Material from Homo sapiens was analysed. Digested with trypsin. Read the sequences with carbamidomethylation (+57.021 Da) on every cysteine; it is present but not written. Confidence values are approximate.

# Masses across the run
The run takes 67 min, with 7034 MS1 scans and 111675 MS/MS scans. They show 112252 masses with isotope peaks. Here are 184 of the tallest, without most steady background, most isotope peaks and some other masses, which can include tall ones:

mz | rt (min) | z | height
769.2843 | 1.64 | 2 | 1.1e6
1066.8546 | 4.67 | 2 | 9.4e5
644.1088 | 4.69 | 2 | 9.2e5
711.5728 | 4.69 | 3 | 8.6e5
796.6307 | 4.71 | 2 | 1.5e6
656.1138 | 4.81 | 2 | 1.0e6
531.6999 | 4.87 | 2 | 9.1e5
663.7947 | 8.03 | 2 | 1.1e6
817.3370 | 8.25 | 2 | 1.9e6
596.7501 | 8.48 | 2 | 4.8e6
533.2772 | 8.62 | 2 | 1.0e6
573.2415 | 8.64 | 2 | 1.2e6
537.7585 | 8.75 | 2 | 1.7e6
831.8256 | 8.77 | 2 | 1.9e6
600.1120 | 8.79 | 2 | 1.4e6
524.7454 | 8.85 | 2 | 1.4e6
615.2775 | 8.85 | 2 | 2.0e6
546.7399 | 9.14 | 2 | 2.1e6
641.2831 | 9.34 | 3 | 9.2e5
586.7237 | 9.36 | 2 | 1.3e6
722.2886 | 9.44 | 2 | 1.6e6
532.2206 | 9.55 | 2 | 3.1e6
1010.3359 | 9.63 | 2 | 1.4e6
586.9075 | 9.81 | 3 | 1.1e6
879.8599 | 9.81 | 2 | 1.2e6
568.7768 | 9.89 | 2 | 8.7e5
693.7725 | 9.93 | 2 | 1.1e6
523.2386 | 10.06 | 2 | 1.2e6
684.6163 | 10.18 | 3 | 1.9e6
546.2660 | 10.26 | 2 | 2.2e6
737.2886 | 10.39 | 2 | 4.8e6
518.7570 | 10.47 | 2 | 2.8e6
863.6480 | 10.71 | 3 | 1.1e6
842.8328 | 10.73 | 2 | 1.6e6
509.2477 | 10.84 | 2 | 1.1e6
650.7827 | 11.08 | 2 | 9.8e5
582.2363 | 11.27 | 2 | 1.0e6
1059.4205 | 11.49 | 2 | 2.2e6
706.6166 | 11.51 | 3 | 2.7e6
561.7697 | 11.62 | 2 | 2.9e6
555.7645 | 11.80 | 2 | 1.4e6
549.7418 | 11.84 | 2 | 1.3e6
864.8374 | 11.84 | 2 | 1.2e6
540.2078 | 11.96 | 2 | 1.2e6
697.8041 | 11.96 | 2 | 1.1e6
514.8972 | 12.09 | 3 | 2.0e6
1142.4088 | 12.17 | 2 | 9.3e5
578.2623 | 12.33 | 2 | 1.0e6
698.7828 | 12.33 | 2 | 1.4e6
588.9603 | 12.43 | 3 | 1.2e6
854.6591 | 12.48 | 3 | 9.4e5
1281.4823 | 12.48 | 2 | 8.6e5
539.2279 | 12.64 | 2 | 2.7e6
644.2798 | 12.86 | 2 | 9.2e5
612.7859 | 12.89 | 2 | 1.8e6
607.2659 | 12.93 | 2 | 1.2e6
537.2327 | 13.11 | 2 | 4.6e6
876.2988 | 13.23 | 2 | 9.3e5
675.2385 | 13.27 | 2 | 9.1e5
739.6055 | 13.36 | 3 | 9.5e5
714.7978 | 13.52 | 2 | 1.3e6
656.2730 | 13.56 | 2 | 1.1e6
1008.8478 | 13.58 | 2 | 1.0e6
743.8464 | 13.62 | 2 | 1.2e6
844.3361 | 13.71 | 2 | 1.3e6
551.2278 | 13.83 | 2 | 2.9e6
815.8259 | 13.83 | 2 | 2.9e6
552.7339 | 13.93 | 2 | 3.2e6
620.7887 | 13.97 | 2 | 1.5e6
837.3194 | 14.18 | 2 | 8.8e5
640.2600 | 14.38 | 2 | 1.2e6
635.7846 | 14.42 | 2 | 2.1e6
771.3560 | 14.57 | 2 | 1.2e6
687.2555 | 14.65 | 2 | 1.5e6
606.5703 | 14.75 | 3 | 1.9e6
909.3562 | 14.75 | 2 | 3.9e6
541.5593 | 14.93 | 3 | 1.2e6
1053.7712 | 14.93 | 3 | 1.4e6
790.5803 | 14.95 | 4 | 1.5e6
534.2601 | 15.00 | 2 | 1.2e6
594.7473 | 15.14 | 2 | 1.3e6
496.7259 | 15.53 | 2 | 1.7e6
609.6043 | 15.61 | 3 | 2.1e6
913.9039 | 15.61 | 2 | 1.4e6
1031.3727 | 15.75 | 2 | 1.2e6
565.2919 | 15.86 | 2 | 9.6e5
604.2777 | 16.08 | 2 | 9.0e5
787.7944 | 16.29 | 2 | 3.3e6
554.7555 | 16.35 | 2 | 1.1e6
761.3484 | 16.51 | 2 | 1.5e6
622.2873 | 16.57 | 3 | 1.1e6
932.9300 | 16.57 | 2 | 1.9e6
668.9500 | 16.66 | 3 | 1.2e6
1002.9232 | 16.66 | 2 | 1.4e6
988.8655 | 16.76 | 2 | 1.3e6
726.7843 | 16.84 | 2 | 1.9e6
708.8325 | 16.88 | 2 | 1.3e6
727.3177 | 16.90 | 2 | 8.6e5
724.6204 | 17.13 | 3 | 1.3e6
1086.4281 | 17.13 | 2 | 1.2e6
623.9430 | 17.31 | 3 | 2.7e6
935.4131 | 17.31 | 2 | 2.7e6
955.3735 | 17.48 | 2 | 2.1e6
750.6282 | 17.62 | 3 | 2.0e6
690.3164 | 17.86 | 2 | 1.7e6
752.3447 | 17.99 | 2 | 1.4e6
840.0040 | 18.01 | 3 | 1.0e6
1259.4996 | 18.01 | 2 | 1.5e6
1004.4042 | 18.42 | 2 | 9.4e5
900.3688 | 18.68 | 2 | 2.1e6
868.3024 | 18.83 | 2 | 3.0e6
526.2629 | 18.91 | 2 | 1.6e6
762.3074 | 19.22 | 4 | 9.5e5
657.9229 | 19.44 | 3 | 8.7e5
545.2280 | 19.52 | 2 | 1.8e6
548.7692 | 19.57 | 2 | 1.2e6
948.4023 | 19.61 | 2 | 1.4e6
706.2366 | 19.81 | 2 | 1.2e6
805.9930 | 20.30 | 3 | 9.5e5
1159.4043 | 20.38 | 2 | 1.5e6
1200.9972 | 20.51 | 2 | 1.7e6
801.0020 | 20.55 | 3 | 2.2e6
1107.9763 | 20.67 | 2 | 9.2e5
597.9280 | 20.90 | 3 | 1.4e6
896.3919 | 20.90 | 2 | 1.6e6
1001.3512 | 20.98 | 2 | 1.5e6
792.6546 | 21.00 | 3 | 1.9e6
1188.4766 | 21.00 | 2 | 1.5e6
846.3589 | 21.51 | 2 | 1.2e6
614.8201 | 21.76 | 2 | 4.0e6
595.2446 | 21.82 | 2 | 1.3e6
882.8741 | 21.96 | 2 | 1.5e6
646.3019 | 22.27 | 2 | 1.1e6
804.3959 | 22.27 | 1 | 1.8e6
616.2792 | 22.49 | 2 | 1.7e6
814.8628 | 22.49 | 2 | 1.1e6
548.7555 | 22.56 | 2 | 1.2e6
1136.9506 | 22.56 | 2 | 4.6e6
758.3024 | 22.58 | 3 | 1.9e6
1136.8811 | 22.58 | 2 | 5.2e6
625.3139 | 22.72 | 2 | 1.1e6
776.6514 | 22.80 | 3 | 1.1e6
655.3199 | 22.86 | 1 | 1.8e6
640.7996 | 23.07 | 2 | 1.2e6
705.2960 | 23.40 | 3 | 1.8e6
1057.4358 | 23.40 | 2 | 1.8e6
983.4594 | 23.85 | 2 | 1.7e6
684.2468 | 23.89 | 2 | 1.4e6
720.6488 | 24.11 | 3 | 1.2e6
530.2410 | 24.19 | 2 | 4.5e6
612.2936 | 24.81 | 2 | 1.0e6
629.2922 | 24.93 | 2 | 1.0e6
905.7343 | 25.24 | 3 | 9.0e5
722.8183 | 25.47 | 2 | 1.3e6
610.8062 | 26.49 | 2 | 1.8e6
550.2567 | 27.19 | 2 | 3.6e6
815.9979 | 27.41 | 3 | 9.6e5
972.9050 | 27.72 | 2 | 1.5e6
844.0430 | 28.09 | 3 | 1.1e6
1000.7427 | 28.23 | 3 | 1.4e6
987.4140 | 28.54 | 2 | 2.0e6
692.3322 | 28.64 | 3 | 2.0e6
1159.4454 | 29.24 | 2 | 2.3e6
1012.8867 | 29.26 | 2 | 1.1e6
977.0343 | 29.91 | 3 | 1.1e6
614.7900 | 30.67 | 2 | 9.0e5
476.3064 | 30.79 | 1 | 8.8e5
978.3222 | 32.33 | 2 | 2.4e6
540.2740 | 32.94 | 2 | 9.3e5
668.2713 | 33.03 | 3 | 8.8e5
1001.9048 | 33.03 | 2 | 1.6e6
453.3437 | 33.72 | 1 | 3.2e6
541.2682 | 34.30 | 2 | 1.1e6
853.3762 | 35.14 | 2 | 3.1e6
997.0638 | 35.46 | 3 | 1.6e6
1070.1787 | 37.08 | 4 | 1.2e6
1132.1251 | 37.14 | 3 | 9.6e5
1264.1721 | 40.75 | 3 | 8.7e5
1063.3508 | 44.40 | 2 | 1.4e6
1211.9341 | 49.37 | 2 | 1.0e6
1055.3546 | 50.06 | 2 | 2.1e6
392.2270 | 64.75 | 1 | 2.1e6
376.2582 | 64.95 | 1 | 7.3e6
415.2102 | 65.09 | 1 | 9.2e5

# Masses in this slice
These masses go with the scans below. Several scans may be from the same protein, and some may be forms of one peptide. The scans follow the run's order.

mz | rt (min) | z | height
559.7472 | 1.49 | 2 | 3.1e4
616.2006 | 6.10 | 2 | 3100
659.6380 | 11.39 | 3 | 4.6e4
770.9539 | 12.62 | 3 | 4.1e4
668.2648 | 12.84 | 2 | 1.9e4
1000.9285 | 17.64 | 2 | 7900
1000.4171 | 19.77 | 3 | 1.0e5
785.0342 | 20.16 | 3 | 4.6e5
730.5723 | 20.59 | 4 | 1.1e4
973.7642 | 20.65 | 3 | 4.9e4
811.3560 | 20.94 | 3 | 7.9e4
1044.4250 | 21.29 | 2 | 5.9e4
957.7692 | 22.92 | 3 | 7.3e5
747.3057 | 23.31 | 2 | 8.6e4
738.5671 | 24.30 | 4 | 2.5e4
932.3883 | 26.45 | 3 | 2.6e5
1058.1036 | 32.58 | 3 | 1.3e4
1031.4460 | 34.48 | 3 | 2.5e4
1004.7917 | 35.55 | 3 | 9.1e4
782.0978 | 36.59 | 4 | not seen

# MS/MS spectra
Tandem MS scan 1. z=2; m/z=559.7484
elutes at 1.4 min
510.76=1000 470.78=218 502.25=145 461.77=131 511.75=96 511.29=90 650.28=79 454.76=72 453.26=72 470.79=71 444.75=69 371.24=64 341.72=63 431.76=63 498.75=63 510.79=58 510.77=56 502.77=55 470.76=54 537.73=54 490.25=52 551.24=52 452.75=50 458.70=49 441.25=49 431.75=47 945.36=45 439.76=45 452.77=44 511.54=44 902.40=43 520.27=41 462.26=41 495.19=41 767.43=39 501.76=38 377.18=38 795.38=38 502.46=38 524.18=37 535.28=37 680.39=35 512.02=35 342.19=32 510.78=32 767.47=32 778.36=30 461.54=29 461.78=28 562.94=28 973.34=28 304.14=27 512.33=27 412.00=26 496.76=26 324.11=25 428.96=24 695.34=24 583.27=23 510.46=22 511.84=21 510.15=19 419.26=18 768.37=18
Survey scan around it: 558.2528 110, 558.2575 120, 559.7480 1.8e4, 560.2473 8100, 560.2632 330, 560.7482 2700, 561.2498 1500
Putative peptide: none found

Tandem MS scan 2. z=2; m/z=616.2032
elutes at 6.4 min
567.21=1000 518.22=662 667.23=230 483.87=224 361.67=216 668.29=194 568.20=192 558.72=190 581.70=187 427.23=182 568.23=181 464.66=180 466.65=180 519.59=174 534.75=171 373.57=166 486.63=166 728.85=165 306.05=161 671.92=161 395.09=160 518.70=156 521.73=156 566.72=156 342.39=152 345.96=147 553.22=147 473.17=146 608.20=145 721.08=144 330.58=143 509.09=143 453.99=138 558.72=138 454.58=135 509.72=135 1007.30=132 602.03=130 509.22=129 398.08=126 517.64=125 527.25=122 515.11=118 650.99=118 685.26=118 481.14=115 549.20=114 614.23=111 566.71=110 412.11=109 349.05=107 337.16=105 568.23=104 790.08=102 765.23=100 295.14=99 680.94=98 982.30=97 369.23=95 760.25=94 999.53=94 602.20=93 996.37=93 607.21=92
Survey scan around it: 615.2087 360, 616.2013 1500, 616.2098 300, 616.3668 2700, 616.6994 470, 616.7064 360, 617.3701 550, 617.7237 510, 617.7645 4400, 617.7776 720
Putative peptide: HSCSGS[Phospho]S[Phospho]PPR (confidence 55%) or HSCS[Phospho]GSS[Phospho]PPR (confidence 15%) or HS[Phospho]CSGSS[Phospho]PPR (confidence 5%) or HSCS[Phospho]GS[Phospho]SPPR (confidence 5%) or anything else (confidence 20%)
Source protein: Serine/arginine repetitive matrix protein 2 (SRRM2, Q9UQ35)
Annotated peaks for the first candidate: y3 = 369.23, precursor-H3PO4++ = 567.21, precursor-H2O++ = 607.21, y6 = 760.25, y9-H3PO4 = 996.37, y8 = 1007.30

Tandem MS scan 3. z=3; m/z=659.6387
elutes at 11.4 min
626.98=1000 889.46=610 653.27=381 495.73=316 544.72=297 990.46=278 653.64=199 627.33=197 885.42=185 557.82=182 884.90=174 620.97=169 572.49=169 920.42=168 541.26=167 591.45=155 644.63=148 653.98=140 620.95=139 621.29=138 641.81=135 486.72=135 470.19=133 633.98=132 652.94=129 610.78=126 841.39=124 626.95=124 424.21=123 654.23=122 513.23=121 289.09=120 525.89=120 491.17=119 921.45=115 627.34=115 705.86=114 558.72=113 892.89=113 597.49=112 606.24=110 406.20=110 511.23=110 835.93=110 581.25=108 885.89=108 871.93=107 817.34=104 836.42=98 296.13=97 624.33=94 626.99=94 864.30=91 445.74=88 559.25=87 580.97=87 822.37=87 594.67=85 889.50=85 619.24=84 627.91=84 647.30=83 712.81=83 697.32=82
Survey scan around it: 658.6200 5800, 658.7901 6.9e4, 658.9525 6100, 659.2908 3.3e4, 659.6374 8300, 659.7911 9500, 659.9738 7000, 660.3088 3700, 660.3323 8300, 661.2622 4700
Putative peptide: HASSSPES[Phospho]PKPAPAPGSHR (confidence 60%) or HASSS[Phospho]PESPKPAPAPGSHR (confidence 20%) or HASS[Phospho]SPESPKPAPAPGSHR (confidence 5%)
Source protein: Serine/arginine repetitive matrix protein 2 (SRRM2, Q9UQ35)
Annotated peaks for the first candidate: b3 = 296.13, b10-H3PO4++ = 495.73, b10++ = 544.72, internal PES[Phospho]PK = 619.24, y6 = 624.33, precursor-H3PO4+++ = 626.98, precursor-H2O+++ = 653.64, y13-NH3++ = 697.32, b14++ = 712.81, y16++ = 841.39, y17++ = 884.90, y9 = 889.46, b18-H2O++ = 892.89, y18++ = 920.42, b10-H3PO4 = 990.46

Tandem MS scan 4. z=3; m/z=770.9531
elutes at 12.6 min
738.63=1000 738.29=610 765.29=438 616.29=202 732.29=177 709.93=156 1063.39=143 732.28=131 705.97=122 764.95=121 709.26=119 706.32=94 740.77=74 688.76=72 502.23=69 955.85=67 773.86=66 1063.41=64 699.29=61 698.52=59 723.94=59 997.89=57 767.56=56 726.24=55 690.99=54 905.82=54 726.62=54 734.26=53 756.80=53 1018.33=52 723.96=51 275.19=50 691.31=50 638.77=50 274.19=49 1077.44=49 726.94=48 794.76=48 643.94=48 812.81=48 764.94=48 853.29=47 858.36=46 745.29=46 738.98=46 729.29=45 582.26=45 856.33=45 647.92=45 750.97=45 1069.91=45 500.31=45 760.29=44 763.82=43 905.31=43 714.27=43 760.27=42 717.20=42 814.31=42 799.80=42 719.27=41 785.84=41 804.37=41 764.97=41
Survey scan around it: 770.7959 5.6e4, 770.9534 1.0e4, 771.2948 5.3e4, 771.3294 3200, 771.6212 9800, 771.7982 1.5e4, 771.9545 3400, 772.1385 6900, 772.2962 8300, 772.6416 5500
Putative peptide: GQSQTSPDHRS[Phospho]DTS[Phospho]S[Phospho]PEVR (confidence 35%) or GQSQTS[Phospho]PDHRSDTS[Phospho]S[Phospho]PEVR (confidence 15%) or GQSQTSPDHRS[Phospho]DT[Phospho]SS[Phospho]PEVR (confidence 10%) or GQSQTS[Phospho]PDHRSDT[Phospho]SS[Phospho]PEVR (confidence 5%) or anything else (confidence 35%)
Source protein: Serine/arginine repetitive matrix protein 2 (SRRM2, Q9UQ35), if the peptide is right
Annotated peaks for the first candidate: y2 = 274.19, b5 = 502.23, b11-H3PO4++ = 582.26, b12++ = 688.76, y17+++ = 709.26, precursor-H3PO4+++ = 738.29, precursor-H3PO4+++ 13C = 738.63, precursor-H2O+++ = 764.95, precursor-NH3+++ = 765.29, y13-H3PO4++ = 812.81, y13-NH3++ = 853.29, y14-H3PO4++ = 856.33, y14++ = 905.31, b16-H3PO4++ = 905.82, y15++ = 955.85, y17++ = 1063.39

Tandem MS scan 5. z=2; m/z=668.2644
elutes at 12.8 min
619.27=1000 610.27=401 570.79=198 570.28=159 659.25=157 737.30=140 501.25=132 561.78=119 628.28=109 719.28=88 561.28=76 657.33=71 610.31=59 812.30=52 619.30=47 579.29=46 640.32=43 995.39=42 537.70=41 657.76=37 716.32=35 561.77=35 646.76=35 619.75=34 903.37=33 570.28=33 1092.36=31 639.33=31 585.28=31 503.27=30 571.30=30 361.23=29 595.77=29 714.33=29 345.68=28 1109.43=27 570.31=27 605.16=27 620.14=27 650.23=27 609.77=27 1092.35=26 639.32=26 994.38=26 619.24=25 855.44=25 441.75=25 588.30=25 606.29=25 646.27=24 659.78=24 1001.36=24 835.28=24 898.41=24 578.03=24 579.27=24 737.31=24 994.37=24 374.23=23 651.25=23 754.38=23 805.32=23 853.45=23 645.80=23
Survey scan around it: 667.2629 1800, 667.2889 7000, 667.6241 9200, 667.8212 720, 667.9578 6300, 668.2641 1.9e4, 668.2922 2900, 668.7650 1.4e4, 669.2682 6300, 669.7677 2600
Putative peptide: RSLS[Phospho]GSS[Phospho]PCPK (confidence 50%) or RS[Phospho]LSGSS[Phospho]PCPK (confidence 35%) or anything else (confidence 15%)
Source protein: Serine/arginine repetitive matrix protein 2 (SRRM2, Q9UQ35)
Annotated peaks for the first candidate: y4 = 501.25, y9-H2O++ = 537.70, y5-H3PO4 = 570.28, b6-H3PO4 = 570.31, precursor-H3PO4++ = 619.27, y5-H2O = 650.23, b6-NH3 = 651.25, precursor-H2O++ = 659.25, y7-H3PO4 = 714.33, b7-H3PO4 = 737.30, y7 = 812.30, b7 = 835.28, b9-H3PO4 = 994.38, b9 = 1092.36

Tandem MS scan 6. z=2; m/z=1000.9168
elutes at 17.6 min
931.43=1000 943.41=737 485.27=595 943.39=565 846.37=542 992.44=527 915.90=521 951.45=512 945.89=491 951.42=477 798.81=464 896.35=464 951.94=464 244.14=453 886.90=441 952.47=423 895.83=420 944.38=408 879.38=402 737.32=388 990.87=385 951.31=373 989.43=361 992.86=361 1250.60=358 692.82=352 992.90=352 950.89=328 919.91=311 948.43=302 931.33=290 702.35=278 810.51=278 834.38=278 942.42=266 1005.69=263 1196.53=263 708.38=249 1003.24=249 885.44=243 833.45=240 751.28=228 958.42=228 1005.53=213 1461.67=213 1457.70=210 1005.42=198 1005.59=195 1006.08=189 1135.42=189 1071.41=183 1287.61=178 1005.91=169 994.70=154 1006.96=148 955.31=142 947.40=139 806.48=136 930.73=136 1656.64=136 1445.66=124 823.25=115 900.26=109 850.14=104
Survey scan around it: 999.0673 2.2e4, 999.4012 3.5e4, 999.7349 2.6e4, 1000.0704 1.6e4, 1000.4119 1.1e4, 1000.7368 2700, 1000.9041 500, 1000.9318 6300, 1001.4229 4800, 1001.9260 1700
Putative peptide: LPQSSSSESS[Phospho]PPSPQPT[Phospho]K (confidence 15%) or LPQS[Phospho]SSSESSPPSPQPT[Phospho]K (confidence 10%) or LPQSSSS[Phospho]ESSPPSPQPT[Phospho]K (confidence 5%) or LPQSSSSES[Phospho]SPPSPQPT[Phospho]K (confidence 5%) or anything else (confidence 65%)
Source protein: Serine/arginine repetitive matrix protein 2 (SRRM2, Q9UQ35), if the peptide is right
Annotated peaks for the first candidate: y6 = 737.32, y8-H3PO4 = 833.45, y7 = 834.38, y8 = 931.43, y17++ = 944.38, precursor-H3PO4++ = 951.94

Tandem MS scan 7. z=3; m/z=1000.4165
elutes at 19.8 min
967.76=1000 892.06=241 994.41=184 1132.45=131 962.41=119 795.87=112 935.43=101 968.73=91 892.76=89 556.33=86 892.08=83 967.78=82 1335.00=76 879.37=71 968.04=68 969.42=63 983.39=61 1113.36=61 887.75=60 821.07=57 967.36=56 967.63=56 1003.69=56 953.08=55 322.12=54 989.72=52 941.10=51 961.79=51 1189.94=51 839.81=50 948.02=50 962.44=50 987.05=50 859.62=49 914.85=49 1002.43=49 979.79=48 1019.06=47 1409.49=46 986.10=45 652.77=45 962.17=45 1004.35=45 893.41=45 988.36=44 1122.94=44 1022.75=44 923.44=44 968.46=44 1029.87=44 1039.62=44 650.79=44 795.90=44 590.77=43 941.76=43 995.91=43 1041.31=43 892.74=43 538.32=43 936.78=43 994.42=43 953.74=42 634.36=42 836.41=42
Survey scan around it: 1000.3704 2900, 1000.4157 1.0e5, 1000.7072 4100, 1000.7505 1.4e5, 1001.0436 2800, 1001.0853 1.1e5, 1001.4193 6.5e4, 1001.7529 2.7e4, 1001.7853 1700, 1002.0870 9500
Putative peptide: S[Phospho]GT[Phospho]PPRQGSITS[Phospho]PQANEQSVT[Phospho]PQRR (confidence 15%) or SGT[Phospho]PPRQGS[Phospho]ITS[Phospho]PQANEQSVT[Phospho]PQRR (confidence 10%) or S[Phospho]GTPPRQGS[Phospho]ITS[Phospho]PQANEQSVT[Phospho]PQRR (confidence 10%) or SGT[Phospho]PPRQGSIT[Phospho]S[Phospho]PQANEQSVT[Phospho]PQRR (confidence 5%) or anything else (confidence 60%)
Source protein: Serine/arginine repetitive matrix protein 2 (SRRM2, Q9UQ35), if the peptide is right
Annotated peaks for the first candidate: y4-H2O = 538.32, y4 = 556.33, y9++ = 590.77, y13++ = 795.87, y6 = 836.41, y14++ = 879.37, y7 = 923.44, precursor-H3PO4+++ = 967.76, precursor-H2O+++ = 994.41, b18-H2O++ = 1029.87, b20-H2O++ = 1122.94, b23++ = 1335.00, b12 = 1409.49

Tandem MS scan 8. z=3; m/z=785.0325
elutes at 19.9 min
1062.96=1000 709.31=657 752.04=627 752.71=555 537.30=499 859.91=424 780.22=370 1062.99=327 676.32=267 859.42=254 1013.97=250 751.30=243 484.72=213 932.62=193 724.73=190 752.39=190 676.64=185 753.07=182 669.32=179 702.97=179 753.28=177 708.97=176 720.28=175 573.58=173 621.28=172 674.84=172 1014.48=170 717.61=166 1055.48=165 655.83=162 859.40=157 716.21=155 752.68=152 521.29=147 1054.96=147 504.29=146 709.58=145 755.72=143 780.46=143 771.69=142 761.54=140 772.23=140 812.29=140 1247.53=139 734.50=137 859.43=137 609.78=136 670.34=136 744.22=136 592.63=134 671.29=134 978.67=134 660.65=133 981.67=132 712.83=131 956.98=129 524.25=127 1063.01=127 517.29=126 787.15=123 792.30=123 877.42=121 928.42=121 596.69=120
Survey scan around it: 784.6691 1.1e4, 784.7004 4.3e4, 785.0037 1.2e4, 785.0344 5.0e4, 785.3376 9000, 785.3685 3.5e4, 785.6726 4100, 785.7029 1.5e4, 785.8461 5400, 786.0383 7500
Putative peptide: VKPET[Phospho]PPRQSHSGSIS[Phospho]PYPK as its M+1 isotope (confidence 45%) or VKPET[Phospho]PPRQSHSGSISPY[Phospho]PK as its M+1 isotope (confidence 5%) or anything else (confidence 50%)
Source protein: Serine/arginine repetitive matrix protein 2 (SRRM2, Q9UQ35), if the peptide is right
Annotated peaks for the first candidate: y4 = 504.29, b5-H3PO4 = 537.30, b11++ = 669.32, y5 = 671.29, y18+++ = 708.97, y18+++ 13C = 709.31, b12++ = 712.83, precursor-H3PO4+++ = 752.04, y15++ = 859.40, y15++ 13C = 859.91, y8 = 928.42, y18-H3PO4++ = 1013.97, b18++ = 1054.96, y18++ = 1062.96

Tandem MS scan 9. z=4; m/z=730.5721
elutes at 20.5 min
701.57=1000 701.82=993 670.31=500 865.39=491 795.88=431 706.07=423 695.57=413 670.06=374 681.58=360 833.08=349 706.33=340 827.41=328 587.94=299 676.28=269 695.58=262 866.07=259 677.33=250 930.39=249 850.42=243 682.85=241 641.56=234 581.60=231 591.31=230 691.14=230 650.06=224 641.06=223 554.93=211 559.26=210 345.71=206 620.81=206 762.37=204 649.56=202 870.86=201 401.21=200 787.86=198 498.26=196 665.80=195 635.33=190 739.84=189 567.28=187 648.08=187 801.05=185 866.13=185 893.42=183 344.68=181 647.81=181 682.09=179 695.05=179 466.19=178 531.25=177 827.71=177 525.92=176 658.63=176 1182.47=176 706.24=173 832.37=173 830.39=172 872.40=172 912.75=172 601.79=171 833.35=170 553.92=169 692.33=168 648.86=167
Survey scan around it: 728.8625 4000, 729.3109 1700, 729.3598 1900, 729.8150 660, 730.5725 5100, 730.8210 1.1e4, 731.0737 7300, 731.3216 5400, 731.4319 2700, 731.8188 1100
Putative peptide: unknown

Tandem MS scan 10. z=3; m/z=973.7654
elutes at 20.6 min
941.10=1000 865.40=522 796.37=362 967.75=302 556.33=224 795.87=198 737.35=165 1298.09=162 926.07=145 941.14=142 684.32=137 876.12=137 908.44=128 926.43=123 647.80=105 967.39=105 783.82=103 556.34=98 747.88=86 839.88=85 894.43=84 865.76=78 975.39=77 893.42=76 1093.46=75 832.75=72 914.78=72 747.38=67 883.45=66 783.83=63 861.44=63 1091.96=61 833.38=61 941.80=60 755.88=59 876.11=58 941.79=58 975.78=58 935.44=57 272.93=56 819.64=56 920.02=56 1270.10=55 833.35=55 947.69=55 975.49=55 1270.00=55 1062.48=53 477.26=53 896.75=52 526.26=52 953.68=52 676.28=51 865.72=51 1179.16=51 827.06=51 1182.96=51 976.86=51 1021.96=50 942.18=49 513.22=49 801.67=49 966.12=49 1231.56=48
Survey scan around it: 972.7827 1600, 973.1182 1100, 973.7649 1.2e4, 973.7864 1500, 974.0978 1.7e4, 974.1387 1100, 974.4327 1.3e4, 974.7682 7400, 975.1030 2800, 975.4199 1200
Putative peptide: SGT[Phospho]PPRQGSITS[Phospho]PQANEQSVT[Phospho]PQRR (confidence 25%) or S[Phospho]GTPPRQGSITS[Phospho]PQANEQSVT[Phospho]PQRR (confidence 20%) or SGT[Phospho]PPRQGSITS[Phospho]PQANEQS[Phospho]VTPQRR (confidence 5%) or anything else (confidence 50%)
Source protein: Serine/arginine repetitive matrix protein 2 (SRRM2, Q9UQ35), if the peptide is right
Annotated peaks for the first candidate: y8-H3PO4++ = 477.26, y8++ = 526.26, y4 = 556.33, y10++ = 647.80, b6 = 676.28, y5 = 737.35, y13++ = 795.87, y13++ 13C = 796.37, y22+++ = 865.40, precursor-H3PO4+++ = 941.10, precursor-H2O+++ = 967.75, b20++ = 1091.96, b12-H3PO4 = 1231.56

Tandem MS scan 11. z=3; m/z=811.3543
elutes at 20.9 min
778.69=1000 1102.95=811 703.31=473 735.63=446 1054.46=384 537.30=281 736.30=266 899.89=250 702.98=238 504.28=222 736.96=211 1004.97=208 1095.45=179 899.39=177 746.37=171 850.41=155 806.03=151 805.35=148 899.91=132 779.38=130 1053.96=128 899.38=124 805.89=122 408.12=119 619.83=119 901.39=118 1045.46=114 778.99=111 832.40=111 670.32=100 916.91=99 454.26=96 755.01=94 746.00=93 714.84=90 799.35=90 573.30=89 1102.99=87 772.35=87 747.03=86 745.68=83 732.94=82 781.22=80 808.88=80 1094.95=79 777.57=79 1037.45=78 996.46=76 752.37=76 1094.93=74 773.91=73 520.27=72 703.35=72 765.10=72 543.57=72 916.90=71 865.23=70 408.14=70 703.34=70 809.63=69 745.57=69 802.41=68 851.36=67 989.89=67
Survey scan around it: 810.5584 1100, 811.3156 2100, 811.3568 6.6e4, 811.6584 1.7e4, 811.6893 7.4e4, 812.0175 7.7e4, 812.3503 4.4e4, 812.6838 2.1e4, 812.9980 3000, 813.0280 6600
Putative peptide: VKPET[Phospho]PPRQSHS[Phospho]GSIS[Phospho]PYPK (confidence 50%) or VKPET[Phospho]PPRQS[Phospho]HSGSIS[Phospho]PYPK (confidence 10%) or VKPET[Phospho]PPRQSHSGS[Phospho]IS[Phospho]PYPK (confidence 10%) or anything else (confidence 30%)
Source protein: Serine/arginine repetitive matrix protein 2 (SRRM2, Q9UQ35), if the peptide is right
Annotated peaks for the first candidate: internal PET[Phospho] = 408.12, b4 = 454.26, y4 = 504.28, b5-H3PO4 = 537.30, y5-H3PO4 = 573.30, y18+++ = 735.63, precursor-H3PO4+++ = 778.69, precursor-H2O+++ = 805.35, b15-H3PO4++ = 832.40, y15-H3PO4++ = 850.41, y15++ = 899.39, y15++ 13C = 899.89, y16++ = 989.89, y18-H3PO4++ = 1053.96, b18++ = 1094.95, b18++ 13C = 1095.45, y18++ = 1102.95

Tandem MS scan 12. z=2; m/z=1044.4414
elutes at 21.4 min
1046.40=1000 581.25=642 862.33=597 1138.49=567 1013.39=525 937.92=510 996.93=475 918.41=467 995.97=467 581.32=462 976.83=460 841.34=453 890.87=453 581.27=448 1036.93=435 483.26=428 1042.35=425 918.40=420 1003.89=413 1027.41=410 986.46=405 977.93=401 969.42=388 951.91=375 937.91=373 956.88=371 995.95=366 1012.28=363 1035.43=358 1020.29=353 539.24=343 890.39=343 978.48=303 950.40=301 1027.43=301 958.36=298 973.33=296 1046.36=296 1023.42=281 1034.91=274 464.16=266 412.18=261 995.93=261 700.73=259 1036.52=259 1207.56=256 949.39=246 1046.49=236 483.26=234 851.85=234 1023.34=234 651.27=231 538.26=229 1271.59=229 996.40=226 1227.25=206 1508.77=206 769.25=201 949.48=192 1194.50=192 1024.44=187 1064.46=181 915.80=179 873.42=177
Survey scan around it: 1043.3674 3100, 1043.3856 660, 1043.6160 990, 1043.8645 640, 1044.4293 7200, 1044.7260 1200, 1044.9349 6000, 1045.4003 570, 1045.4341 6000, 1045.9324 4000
Putative peptide: QGSITS[Phospho]PQANEQSVT[Phospho]PQR (confidence 60%) or QGSIT[Phospho]SPQANEQSVT[Phospho]PQR (confidence 30%) or anything else (confidence 10%)
Source protein: Serine/arginine repetitive matrix protein 2 (SRRM2, Q9UQ35)
Annotated peaks for the first candidate: y4-H3PO4 = 483.26, y4 = 581.25, y14++ = 851.85, b8-NH3 = 862.33, b9 = 950.40, y16++ = 951.91, y8 = 1024.44, precursor-H2O++ = 1035.43, b10 = 1064.46, y9 = 1138.49

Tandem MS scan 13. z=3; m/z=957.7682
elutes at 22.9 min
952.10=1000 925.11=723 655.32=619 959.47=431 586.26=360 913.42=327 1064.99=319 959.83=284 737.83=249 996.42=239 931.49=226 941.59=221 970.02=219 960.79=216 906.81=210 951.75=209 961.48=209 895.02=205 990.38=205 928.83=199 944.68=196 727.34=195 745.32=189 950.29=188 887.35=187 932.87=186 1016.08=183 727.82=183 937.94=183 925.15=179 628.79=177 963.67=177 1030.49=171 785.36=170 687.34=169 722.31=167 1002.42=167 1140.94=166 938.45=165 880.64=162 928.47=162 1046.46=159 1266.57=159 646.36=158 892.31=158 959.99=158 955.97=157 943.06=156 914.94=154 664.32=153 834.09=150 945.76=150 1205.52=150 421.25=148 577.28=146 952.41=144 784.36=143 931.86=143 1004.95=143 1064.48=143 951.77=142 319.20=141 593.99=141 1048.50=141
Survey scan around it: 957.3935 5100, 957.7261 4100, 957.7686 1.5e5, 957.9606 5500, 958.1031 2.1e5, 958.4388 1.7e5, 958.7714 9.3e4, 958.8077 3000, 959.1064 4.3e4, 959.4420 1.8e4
Putative peptide: RGEGDAPFSEPGTTSTQRPSS[Phospho]PETATK (confidence 40%) or RGEGDAPFSEPGTTSTQRPS[Phospho]SPETATK (confidence 10%) or anything else (confidence 50%)
Source protein: Serine/arginine repetitive matrix protein 2 (SRRM2, Q9UQ35), if the peptide is right
Annotated peaks for the first candidate: b6 = 586.26, y17++ = 913.42, precursor-H3PO4+++ = 925.11, b18++ = 937.94, precursor-H2O+++ = 951.77, precursor-NH3+++ = 952.10, b10 = 1046.46, b21-H3PO4++ = 1064.48, b21-H3PO4++ 13C = 1064.99

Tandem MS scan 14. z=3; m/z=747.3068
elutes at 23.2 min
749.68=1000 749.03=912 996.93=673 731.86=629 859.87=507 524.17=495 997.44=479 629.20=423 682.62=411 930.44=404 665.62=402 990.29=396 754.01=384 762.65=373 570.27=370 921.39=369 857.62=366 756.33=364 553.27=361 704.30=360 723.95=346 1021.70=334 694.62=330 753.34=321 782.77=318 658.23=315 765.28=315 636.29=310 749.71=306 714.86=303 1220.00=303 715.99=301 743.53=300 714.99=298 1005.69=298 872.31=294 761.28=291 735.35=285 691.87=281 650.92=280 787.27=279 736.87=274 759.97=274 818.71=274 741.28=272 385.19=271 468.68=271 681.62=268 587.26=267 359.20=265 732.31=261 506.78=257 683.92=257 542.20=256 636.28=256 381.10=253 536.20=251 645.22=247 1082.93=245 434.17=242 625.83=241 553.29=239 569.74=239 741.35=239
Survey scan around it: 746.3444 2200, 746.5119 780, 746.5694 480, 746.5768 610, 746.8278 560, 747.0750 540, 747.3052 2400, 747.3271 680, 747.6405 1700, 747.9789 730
Putative peptide: SCFESS[Phospho]PDPELKSRT[Phospho]PSR (confidence 30%) or SCFES[Phospho]S[Phospho]PDPELKSRTPSR (confidence 15%) or SCFESS[Phospho]PDPELKS[Phospho]RTPSR (confidence 15%) or SCFES[Phospho]SPDPELKSRT[Phospho]PSR (confidence 15%) or anything else (confidence 25%)
Source protein: Serine/arginine repetitive matrix protein 2 (SRRM2, Q9UQ35), if the peptide is right
Annotated peaks for the first candidate: y3 = 359.20, b4 = 524.17, y12++ = 731.86, b8 = 990.29, y16++ = 996.93

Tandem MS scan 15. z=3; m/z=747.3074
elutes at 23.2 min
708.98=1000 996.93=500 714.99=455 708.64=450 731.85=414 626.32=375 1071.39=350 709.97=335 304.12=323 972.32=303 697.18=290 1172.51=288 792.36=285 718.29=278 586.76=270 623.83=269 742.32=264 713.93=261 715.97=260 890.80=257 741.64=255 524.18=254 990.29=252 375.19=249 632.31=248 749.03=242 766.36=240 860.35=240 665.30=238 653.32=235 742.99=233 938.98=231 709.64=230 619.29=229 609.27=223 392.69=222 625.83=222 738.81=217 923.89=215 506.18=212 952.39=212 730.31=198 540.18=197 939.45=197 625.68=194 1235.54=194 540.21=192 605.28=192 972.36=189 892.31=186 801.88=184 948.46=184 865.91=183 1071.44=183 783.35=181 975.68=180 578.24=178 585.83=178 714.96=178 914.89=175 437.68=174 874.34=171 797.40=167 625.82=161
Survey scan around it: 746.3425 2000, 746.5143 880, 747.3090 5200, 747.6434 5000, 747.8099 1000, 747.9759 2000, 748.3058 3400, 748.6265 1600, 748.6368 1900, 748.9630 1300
Putative peptide: SCFESS[Phospho]PDPELKSRT[Phospho]PSR (confidence 40%) or SCFESS[Phospho]PDPELKSRTPS[Phospho]R (confidence 35%) or SCFESS[Phospho]PDPELKS[Phospho]RTPSR (confidence 15%) or anything else (confidence 10%)
Source protein: Serine/arginine repetitive matrix protein 2 (SRRM2, Q9UQ35)
Annotated peaks for the first candidate: b4 = 524.18, y4 = 540.21, y10++ = 625.82, y17+++ = 718.29, y12++ = 731.85, precursor-NH3+++ = 741.64, y13-H3PO4++ = 766.36, y6 = 783.35, b8-H3PO4 = 892.31, b8 = 990.29, y16++ = 996.93

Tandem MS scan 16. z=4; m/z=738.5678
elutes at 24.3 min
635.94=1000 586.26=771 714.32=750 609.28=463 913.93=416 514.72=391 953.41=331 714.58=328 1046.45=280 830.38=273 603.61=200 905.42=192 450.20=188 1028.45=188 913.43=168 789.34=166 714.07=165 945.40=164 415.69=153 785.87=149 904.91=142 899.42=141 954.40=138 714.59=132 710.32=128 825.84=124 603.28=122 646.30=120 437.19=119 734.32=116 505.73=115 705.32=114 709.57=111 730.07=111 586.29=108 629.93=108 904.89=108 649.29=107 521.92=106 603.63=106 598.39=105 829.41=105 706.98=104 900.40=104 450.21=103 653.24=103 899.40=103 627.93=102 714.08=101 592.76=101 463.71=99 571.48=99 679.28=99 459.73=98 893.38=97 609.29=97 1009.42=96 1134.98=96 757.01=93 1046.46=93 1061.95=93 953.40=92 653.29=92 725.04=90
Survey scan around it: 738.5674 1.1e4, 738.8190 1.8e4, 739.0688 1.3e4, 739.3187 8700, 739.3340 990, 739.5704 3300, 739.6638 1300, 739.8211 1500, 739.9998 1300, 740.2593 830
Putative peptide: not identified

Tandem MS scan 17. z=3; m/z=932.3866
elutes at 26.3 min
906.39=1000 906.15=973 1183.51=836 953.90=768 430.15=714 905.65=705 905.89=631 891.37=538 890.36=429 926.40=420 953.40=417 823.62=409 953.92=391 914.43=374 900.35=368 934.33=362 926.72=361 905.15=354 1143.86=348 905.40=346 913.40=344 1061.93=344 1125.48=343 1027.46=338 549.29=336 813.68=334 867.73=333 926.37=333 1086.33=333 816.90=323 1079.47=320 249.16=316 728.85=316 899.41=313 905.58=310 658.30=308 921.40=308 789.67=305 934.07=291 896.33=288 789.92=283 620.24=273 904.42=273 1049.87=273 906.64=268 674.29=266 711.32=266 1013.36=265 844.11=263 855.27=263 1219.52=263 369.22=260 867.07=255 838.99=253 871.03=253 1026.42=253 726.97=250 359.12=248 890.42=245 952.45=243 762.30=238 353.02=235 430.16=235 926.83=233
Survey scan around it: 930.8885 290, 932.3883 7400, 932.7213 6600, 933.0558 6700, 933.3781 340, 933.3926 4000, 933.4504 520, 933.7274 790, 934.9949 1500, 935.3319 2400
Putative peptide: no peptide assigned

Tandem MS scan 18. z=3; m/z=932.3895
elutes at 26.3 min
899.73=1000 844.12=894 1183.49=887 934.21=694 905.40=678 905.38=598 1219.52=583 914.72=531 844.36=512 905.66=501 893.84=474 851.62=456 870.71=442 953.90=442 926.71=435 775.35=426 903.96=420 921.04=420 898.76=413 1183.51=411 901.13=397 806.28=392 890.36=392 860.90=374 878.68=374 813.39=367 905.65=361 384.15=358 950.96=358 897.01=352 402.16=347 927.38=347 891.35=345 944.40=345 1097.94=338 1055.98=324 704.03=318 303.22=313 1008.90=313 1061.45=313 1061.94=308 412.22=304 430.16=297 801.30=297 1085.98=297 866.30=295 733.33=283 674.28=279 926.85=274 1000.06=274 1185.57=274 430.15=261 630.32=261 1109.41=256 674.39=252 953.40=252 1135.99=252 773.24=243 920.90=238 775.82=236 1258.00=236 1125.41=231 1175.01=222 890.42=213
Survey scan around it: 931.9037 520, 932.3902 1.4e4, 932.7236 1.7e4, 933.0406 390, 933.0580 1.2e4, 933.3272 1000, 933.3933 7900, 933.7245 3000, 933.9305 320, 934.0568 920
Putative peptide: unidentified

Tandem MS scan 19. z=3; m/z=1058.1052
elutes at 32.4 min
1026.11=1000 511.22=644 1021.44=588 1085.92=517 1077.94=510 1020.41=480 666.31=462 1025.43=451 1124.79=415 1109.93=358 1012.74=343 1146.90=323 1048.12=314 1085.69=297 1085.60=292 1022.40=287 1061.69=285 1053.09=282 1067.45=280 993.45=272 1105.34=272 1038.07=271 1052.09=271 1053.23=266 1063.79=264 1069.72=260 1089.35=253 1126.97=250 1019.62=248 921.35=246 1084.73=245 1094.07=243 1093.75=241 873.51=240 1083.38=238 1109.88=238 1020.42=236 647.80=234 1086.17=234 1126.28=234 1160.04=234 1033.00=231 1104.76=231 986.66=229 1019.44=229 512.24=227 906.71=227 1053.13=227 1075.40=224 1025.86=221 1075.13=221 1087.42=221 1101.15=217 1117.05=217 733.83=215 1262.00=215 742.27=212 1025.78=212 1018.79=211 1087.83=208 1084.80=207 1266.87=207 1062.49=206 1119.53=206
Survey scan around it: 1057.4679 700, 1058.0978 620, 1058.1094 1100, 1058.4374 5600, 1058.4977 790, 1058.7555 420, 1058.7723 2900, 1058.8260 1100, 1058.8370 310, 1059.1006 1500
Putative peptide: none found

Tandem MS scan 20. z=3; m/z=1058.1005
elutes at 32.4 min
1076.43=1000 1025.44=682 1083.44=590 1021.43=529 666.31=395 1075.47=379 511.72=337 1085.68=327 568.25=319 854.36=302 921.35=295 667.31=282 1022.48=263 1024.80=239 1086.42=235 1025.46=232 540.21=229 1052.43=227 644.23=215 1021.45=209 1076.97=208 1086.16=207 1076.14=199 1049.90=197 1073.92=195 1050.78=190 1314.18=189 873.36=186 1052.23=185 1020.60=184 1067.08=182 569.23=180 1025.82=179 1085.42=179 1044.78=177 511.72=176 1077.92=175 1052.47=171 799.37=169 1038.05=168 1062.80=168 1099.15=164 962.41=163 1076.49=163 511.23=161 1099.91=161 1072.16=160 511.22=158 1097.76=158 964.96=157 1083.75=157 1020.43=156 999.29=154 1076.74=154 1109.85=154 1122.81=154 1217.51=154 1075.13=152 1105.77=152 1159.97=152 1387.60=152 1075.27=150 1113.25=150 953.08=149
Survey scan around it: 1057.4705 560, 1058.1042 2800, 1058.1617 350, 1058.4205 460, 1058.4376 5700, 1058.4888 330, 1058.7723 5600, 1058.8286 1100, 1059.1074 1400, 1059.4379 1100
Putative peptide: no peptide assigned

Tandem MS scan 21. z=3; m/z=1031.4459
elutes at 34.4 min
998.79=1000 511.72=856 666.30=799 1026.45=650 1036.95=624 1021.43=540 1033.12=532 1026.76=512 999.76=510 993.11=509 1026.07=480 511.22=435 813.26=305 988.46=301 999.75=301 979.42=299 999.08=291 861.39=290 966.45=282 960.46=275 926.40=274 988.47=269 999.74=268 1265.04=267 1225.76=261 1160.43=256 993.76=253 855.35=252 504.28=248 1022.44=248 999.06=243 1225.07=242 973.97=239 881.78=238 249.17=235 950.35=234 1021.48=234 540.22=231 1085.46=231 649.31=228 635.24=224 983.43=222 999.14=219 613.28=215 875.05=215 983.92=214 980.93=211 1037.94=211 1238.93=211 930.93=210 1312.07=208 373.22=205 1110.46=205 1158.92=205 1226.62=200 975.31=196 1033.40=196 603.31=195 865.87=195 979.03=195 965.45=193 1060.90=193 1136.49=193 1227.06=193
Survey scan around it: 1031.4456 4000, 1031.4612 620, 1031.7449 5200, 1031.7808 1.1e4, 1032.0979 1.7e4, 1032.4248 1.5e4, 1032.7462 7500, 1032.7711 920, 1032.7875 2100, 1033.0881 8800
Putative peptide: none found

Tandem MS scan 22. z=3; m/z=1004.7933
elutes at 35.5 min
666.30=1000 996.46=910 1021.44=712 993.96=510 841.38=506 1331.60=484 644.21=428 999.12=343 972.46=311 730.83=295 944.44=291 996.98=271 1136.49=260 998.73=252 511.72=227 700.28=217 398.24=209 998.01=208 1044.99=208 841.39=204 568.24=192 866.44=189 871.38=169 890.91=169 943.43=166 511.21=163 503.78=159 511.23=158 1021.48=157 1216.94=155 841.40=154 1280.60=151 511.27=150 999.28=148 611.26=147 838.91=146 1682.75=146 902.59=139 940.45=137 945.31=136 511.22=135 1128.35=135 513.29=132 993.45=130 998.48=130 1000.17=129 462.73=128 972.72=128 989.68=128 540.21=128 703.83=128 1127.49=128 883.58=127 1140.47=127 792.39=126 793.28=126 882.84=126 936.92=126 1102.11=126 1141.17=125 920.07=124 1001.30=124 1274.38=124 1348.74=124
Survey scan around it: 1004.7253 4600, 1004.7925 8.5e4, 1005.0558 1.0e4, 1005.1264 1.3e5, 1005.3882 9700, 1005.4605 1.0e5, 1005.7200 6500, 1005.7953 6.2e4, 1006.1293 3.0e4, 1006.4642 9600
Putative peptide: HGGS[Phospho]PQPLATTPLSQEPVNPPSEAS[Phospho]PTR (confidence 70%) or HGGS[Phospho]PQPLATTPLSQEPVNPPSEASPT[Phospho]R (confidence 20%)
Source protein: Serine/arginine repetitive matrix protein 2 (SRRM2, Q9UQ35)
Annotated peaks for the first candidate: y9++ = 511.22, y4 = 540.21, y10++ = 568.24, y5 = 611.26, b6 = 644.21, y12++ = 666.30, b14-H2O++ = 703.83, b16-H3PO4++ = 792.39, b16++ = 841.38, y17++ = 943.43, y18++ = 993.96, b19++ = 996.46, precursor-NH3+++ = 999.12, y9 = 1021.44, b20++ = 1044.99, b11 = 1127.49, y12 = 1331.60

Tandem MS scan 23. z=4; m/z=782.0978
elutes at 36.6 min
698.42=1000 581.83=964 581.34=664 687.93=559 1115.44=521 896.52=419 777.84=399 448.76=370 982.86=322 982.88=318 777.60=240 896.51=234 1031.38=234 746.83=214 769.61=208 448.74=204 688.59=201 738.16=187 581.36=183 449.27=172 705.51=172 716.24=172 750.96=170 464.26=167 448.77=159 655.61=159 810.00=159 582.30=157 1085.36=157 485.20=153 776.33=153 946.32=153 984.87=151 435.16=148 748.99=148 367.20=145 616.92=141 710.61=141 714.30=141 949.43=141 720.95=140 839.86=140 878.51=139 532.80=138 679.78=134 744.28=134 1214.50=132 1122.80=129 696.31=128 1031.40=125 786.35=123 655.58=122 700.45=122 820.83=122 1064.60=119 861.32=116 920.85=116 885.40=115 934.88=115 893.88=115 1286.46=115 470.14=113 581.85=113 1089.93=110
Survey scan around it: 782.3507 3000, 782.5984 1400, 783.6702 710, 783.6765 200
Putative peptide: SATRPS[Phospho]PS[Phospho]PERSS[Phospho]TGPEPPAPTPLLAER (confidence 20%) or SATRPS[Phospho]PS[Phospho]PERS[Phospho]STGPEPPAPTPLLAER (confidence 15%) or SATRPS[Phospho]PS[Phospho]PERSST[Phospho]GPEPPAPTPLLAER (confidence 5%) or anything else (confidence 60%)
Source protein: Serine/arginine repetitive matrix protein 2 (SRRM2, Q9UQ35), if the peptide is right
Annotated peaks for the first candidate: y8++ = 448.76, y10++ = 532.80, y11++ = 581.34, b6-H3PO4 = 582.30, b17+++ = 655.58, b18+++ = 687.93, y6 = 698.42, precursor-H2O++++ = 777.60, precursor-NH3++++ = 777.84, b22+++ = 810.00, b15-H3PO4++ = 820.83, b15-NH3++ = 861.32, y8-H2O = 878.51, y8 = 896.52, b17++ = 982.86, b18++ = 1031.38, y10 = 1064.60, b20++ = 1115.44, b22++ = 1214.50

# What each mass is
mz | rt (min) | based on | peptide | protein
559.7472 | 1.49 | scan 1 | unknown | -
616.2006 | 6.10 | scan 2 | HSCSGS[Phospho]S[Phospho]PPR (site uncertain) | SRRM2
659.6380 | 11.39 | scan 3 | HASSSPES[Phospho]PKPAPAPGSHR (site uncertain) | SRRM2
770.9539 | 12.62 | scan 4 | GQSQTSPDHRS[Phospho]DTS[Phospho]S[Phospho]PEVR (only a guess) | SRRM2, if the peptide is right
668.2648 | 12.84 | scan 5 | RSLS[Phospho]GSS[Phospho]PCPK (site uncertain) | SRRM2
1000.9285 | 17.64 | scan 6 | LPQSSSSESS[Phospho]PPSPQPT[Phospho]K (only a guess) | SRRM2, if the peptide is right
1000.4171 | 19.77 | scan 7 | S[Phospho]GT[Phospho]PPRQGSITS[Phospho]PQANEQSVT[Phospho]PQRR (only a guess) | SRRM2, if the peptide is right
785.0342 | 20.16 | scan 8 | VKPET[Phospho]PPRQSHSGSIS[Phospho]PYPK as its M+1 isotope (only a guess) | SRRM2, if the peptide is right
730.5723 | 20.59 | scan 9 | unknown | -
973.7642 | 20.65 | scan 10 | SGT[Phospho]PPRQGSITS[Phospho]PQANEQSVT[Phospho]PQRR (only a guess) | SRRM2, if the peptide is right
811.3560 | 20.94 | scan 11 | VKPET[Phospho]PPRQSHS[Phospho]GSIS[Phospho]PYPK (uncertain) | SRRM2, if the peptide is right
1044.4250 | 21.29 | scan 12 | QGSITS[Phospho]PQANEQSVT[Phospho]PQR (site uncertain) | SRRM2
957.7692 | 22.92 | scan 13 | RGEGDAPFSEPGTTSTQRPSS[Phospho]PETATK (only a guess) | SRRM2, if the peptide is right
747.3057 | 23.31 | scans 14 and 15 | SCFESS[Phospho]PDPELKSRT[Phospho]PSR (site uncertain) | SRRM2
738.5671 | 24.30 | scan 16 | unknown | -
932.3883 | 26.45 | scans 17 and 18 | unknown | -
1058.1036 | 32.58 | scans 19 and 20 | unknown | -
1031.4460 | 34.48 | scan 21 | unknown | -
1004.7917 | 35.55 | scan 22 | HGGS[Phospho]PQPLATTPLSQEPVNPPSEAS[Phospho]PTR (site uncertain) | SRRM2
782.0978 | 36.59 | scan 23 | SATRPS[Phospho]PS[Phospho]PERSS[Phospho]TGPEPPAPTPLLAER (only a guess) | SRRM2, if the peptide is right

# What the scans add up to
- Scans 2, 3, 5, 12, 15 and 22: 6 peptides of Serine/arginine repetitive matrix protein 2 (SRRM2, Q9UQ35). These scans cover residues 374-401, 433-451, 777-787, 852-869 and 871-898 of its 2752 residues. Scans 4, 6, 7, 8, 10, 11, 13, 14 and 23 may belong here too.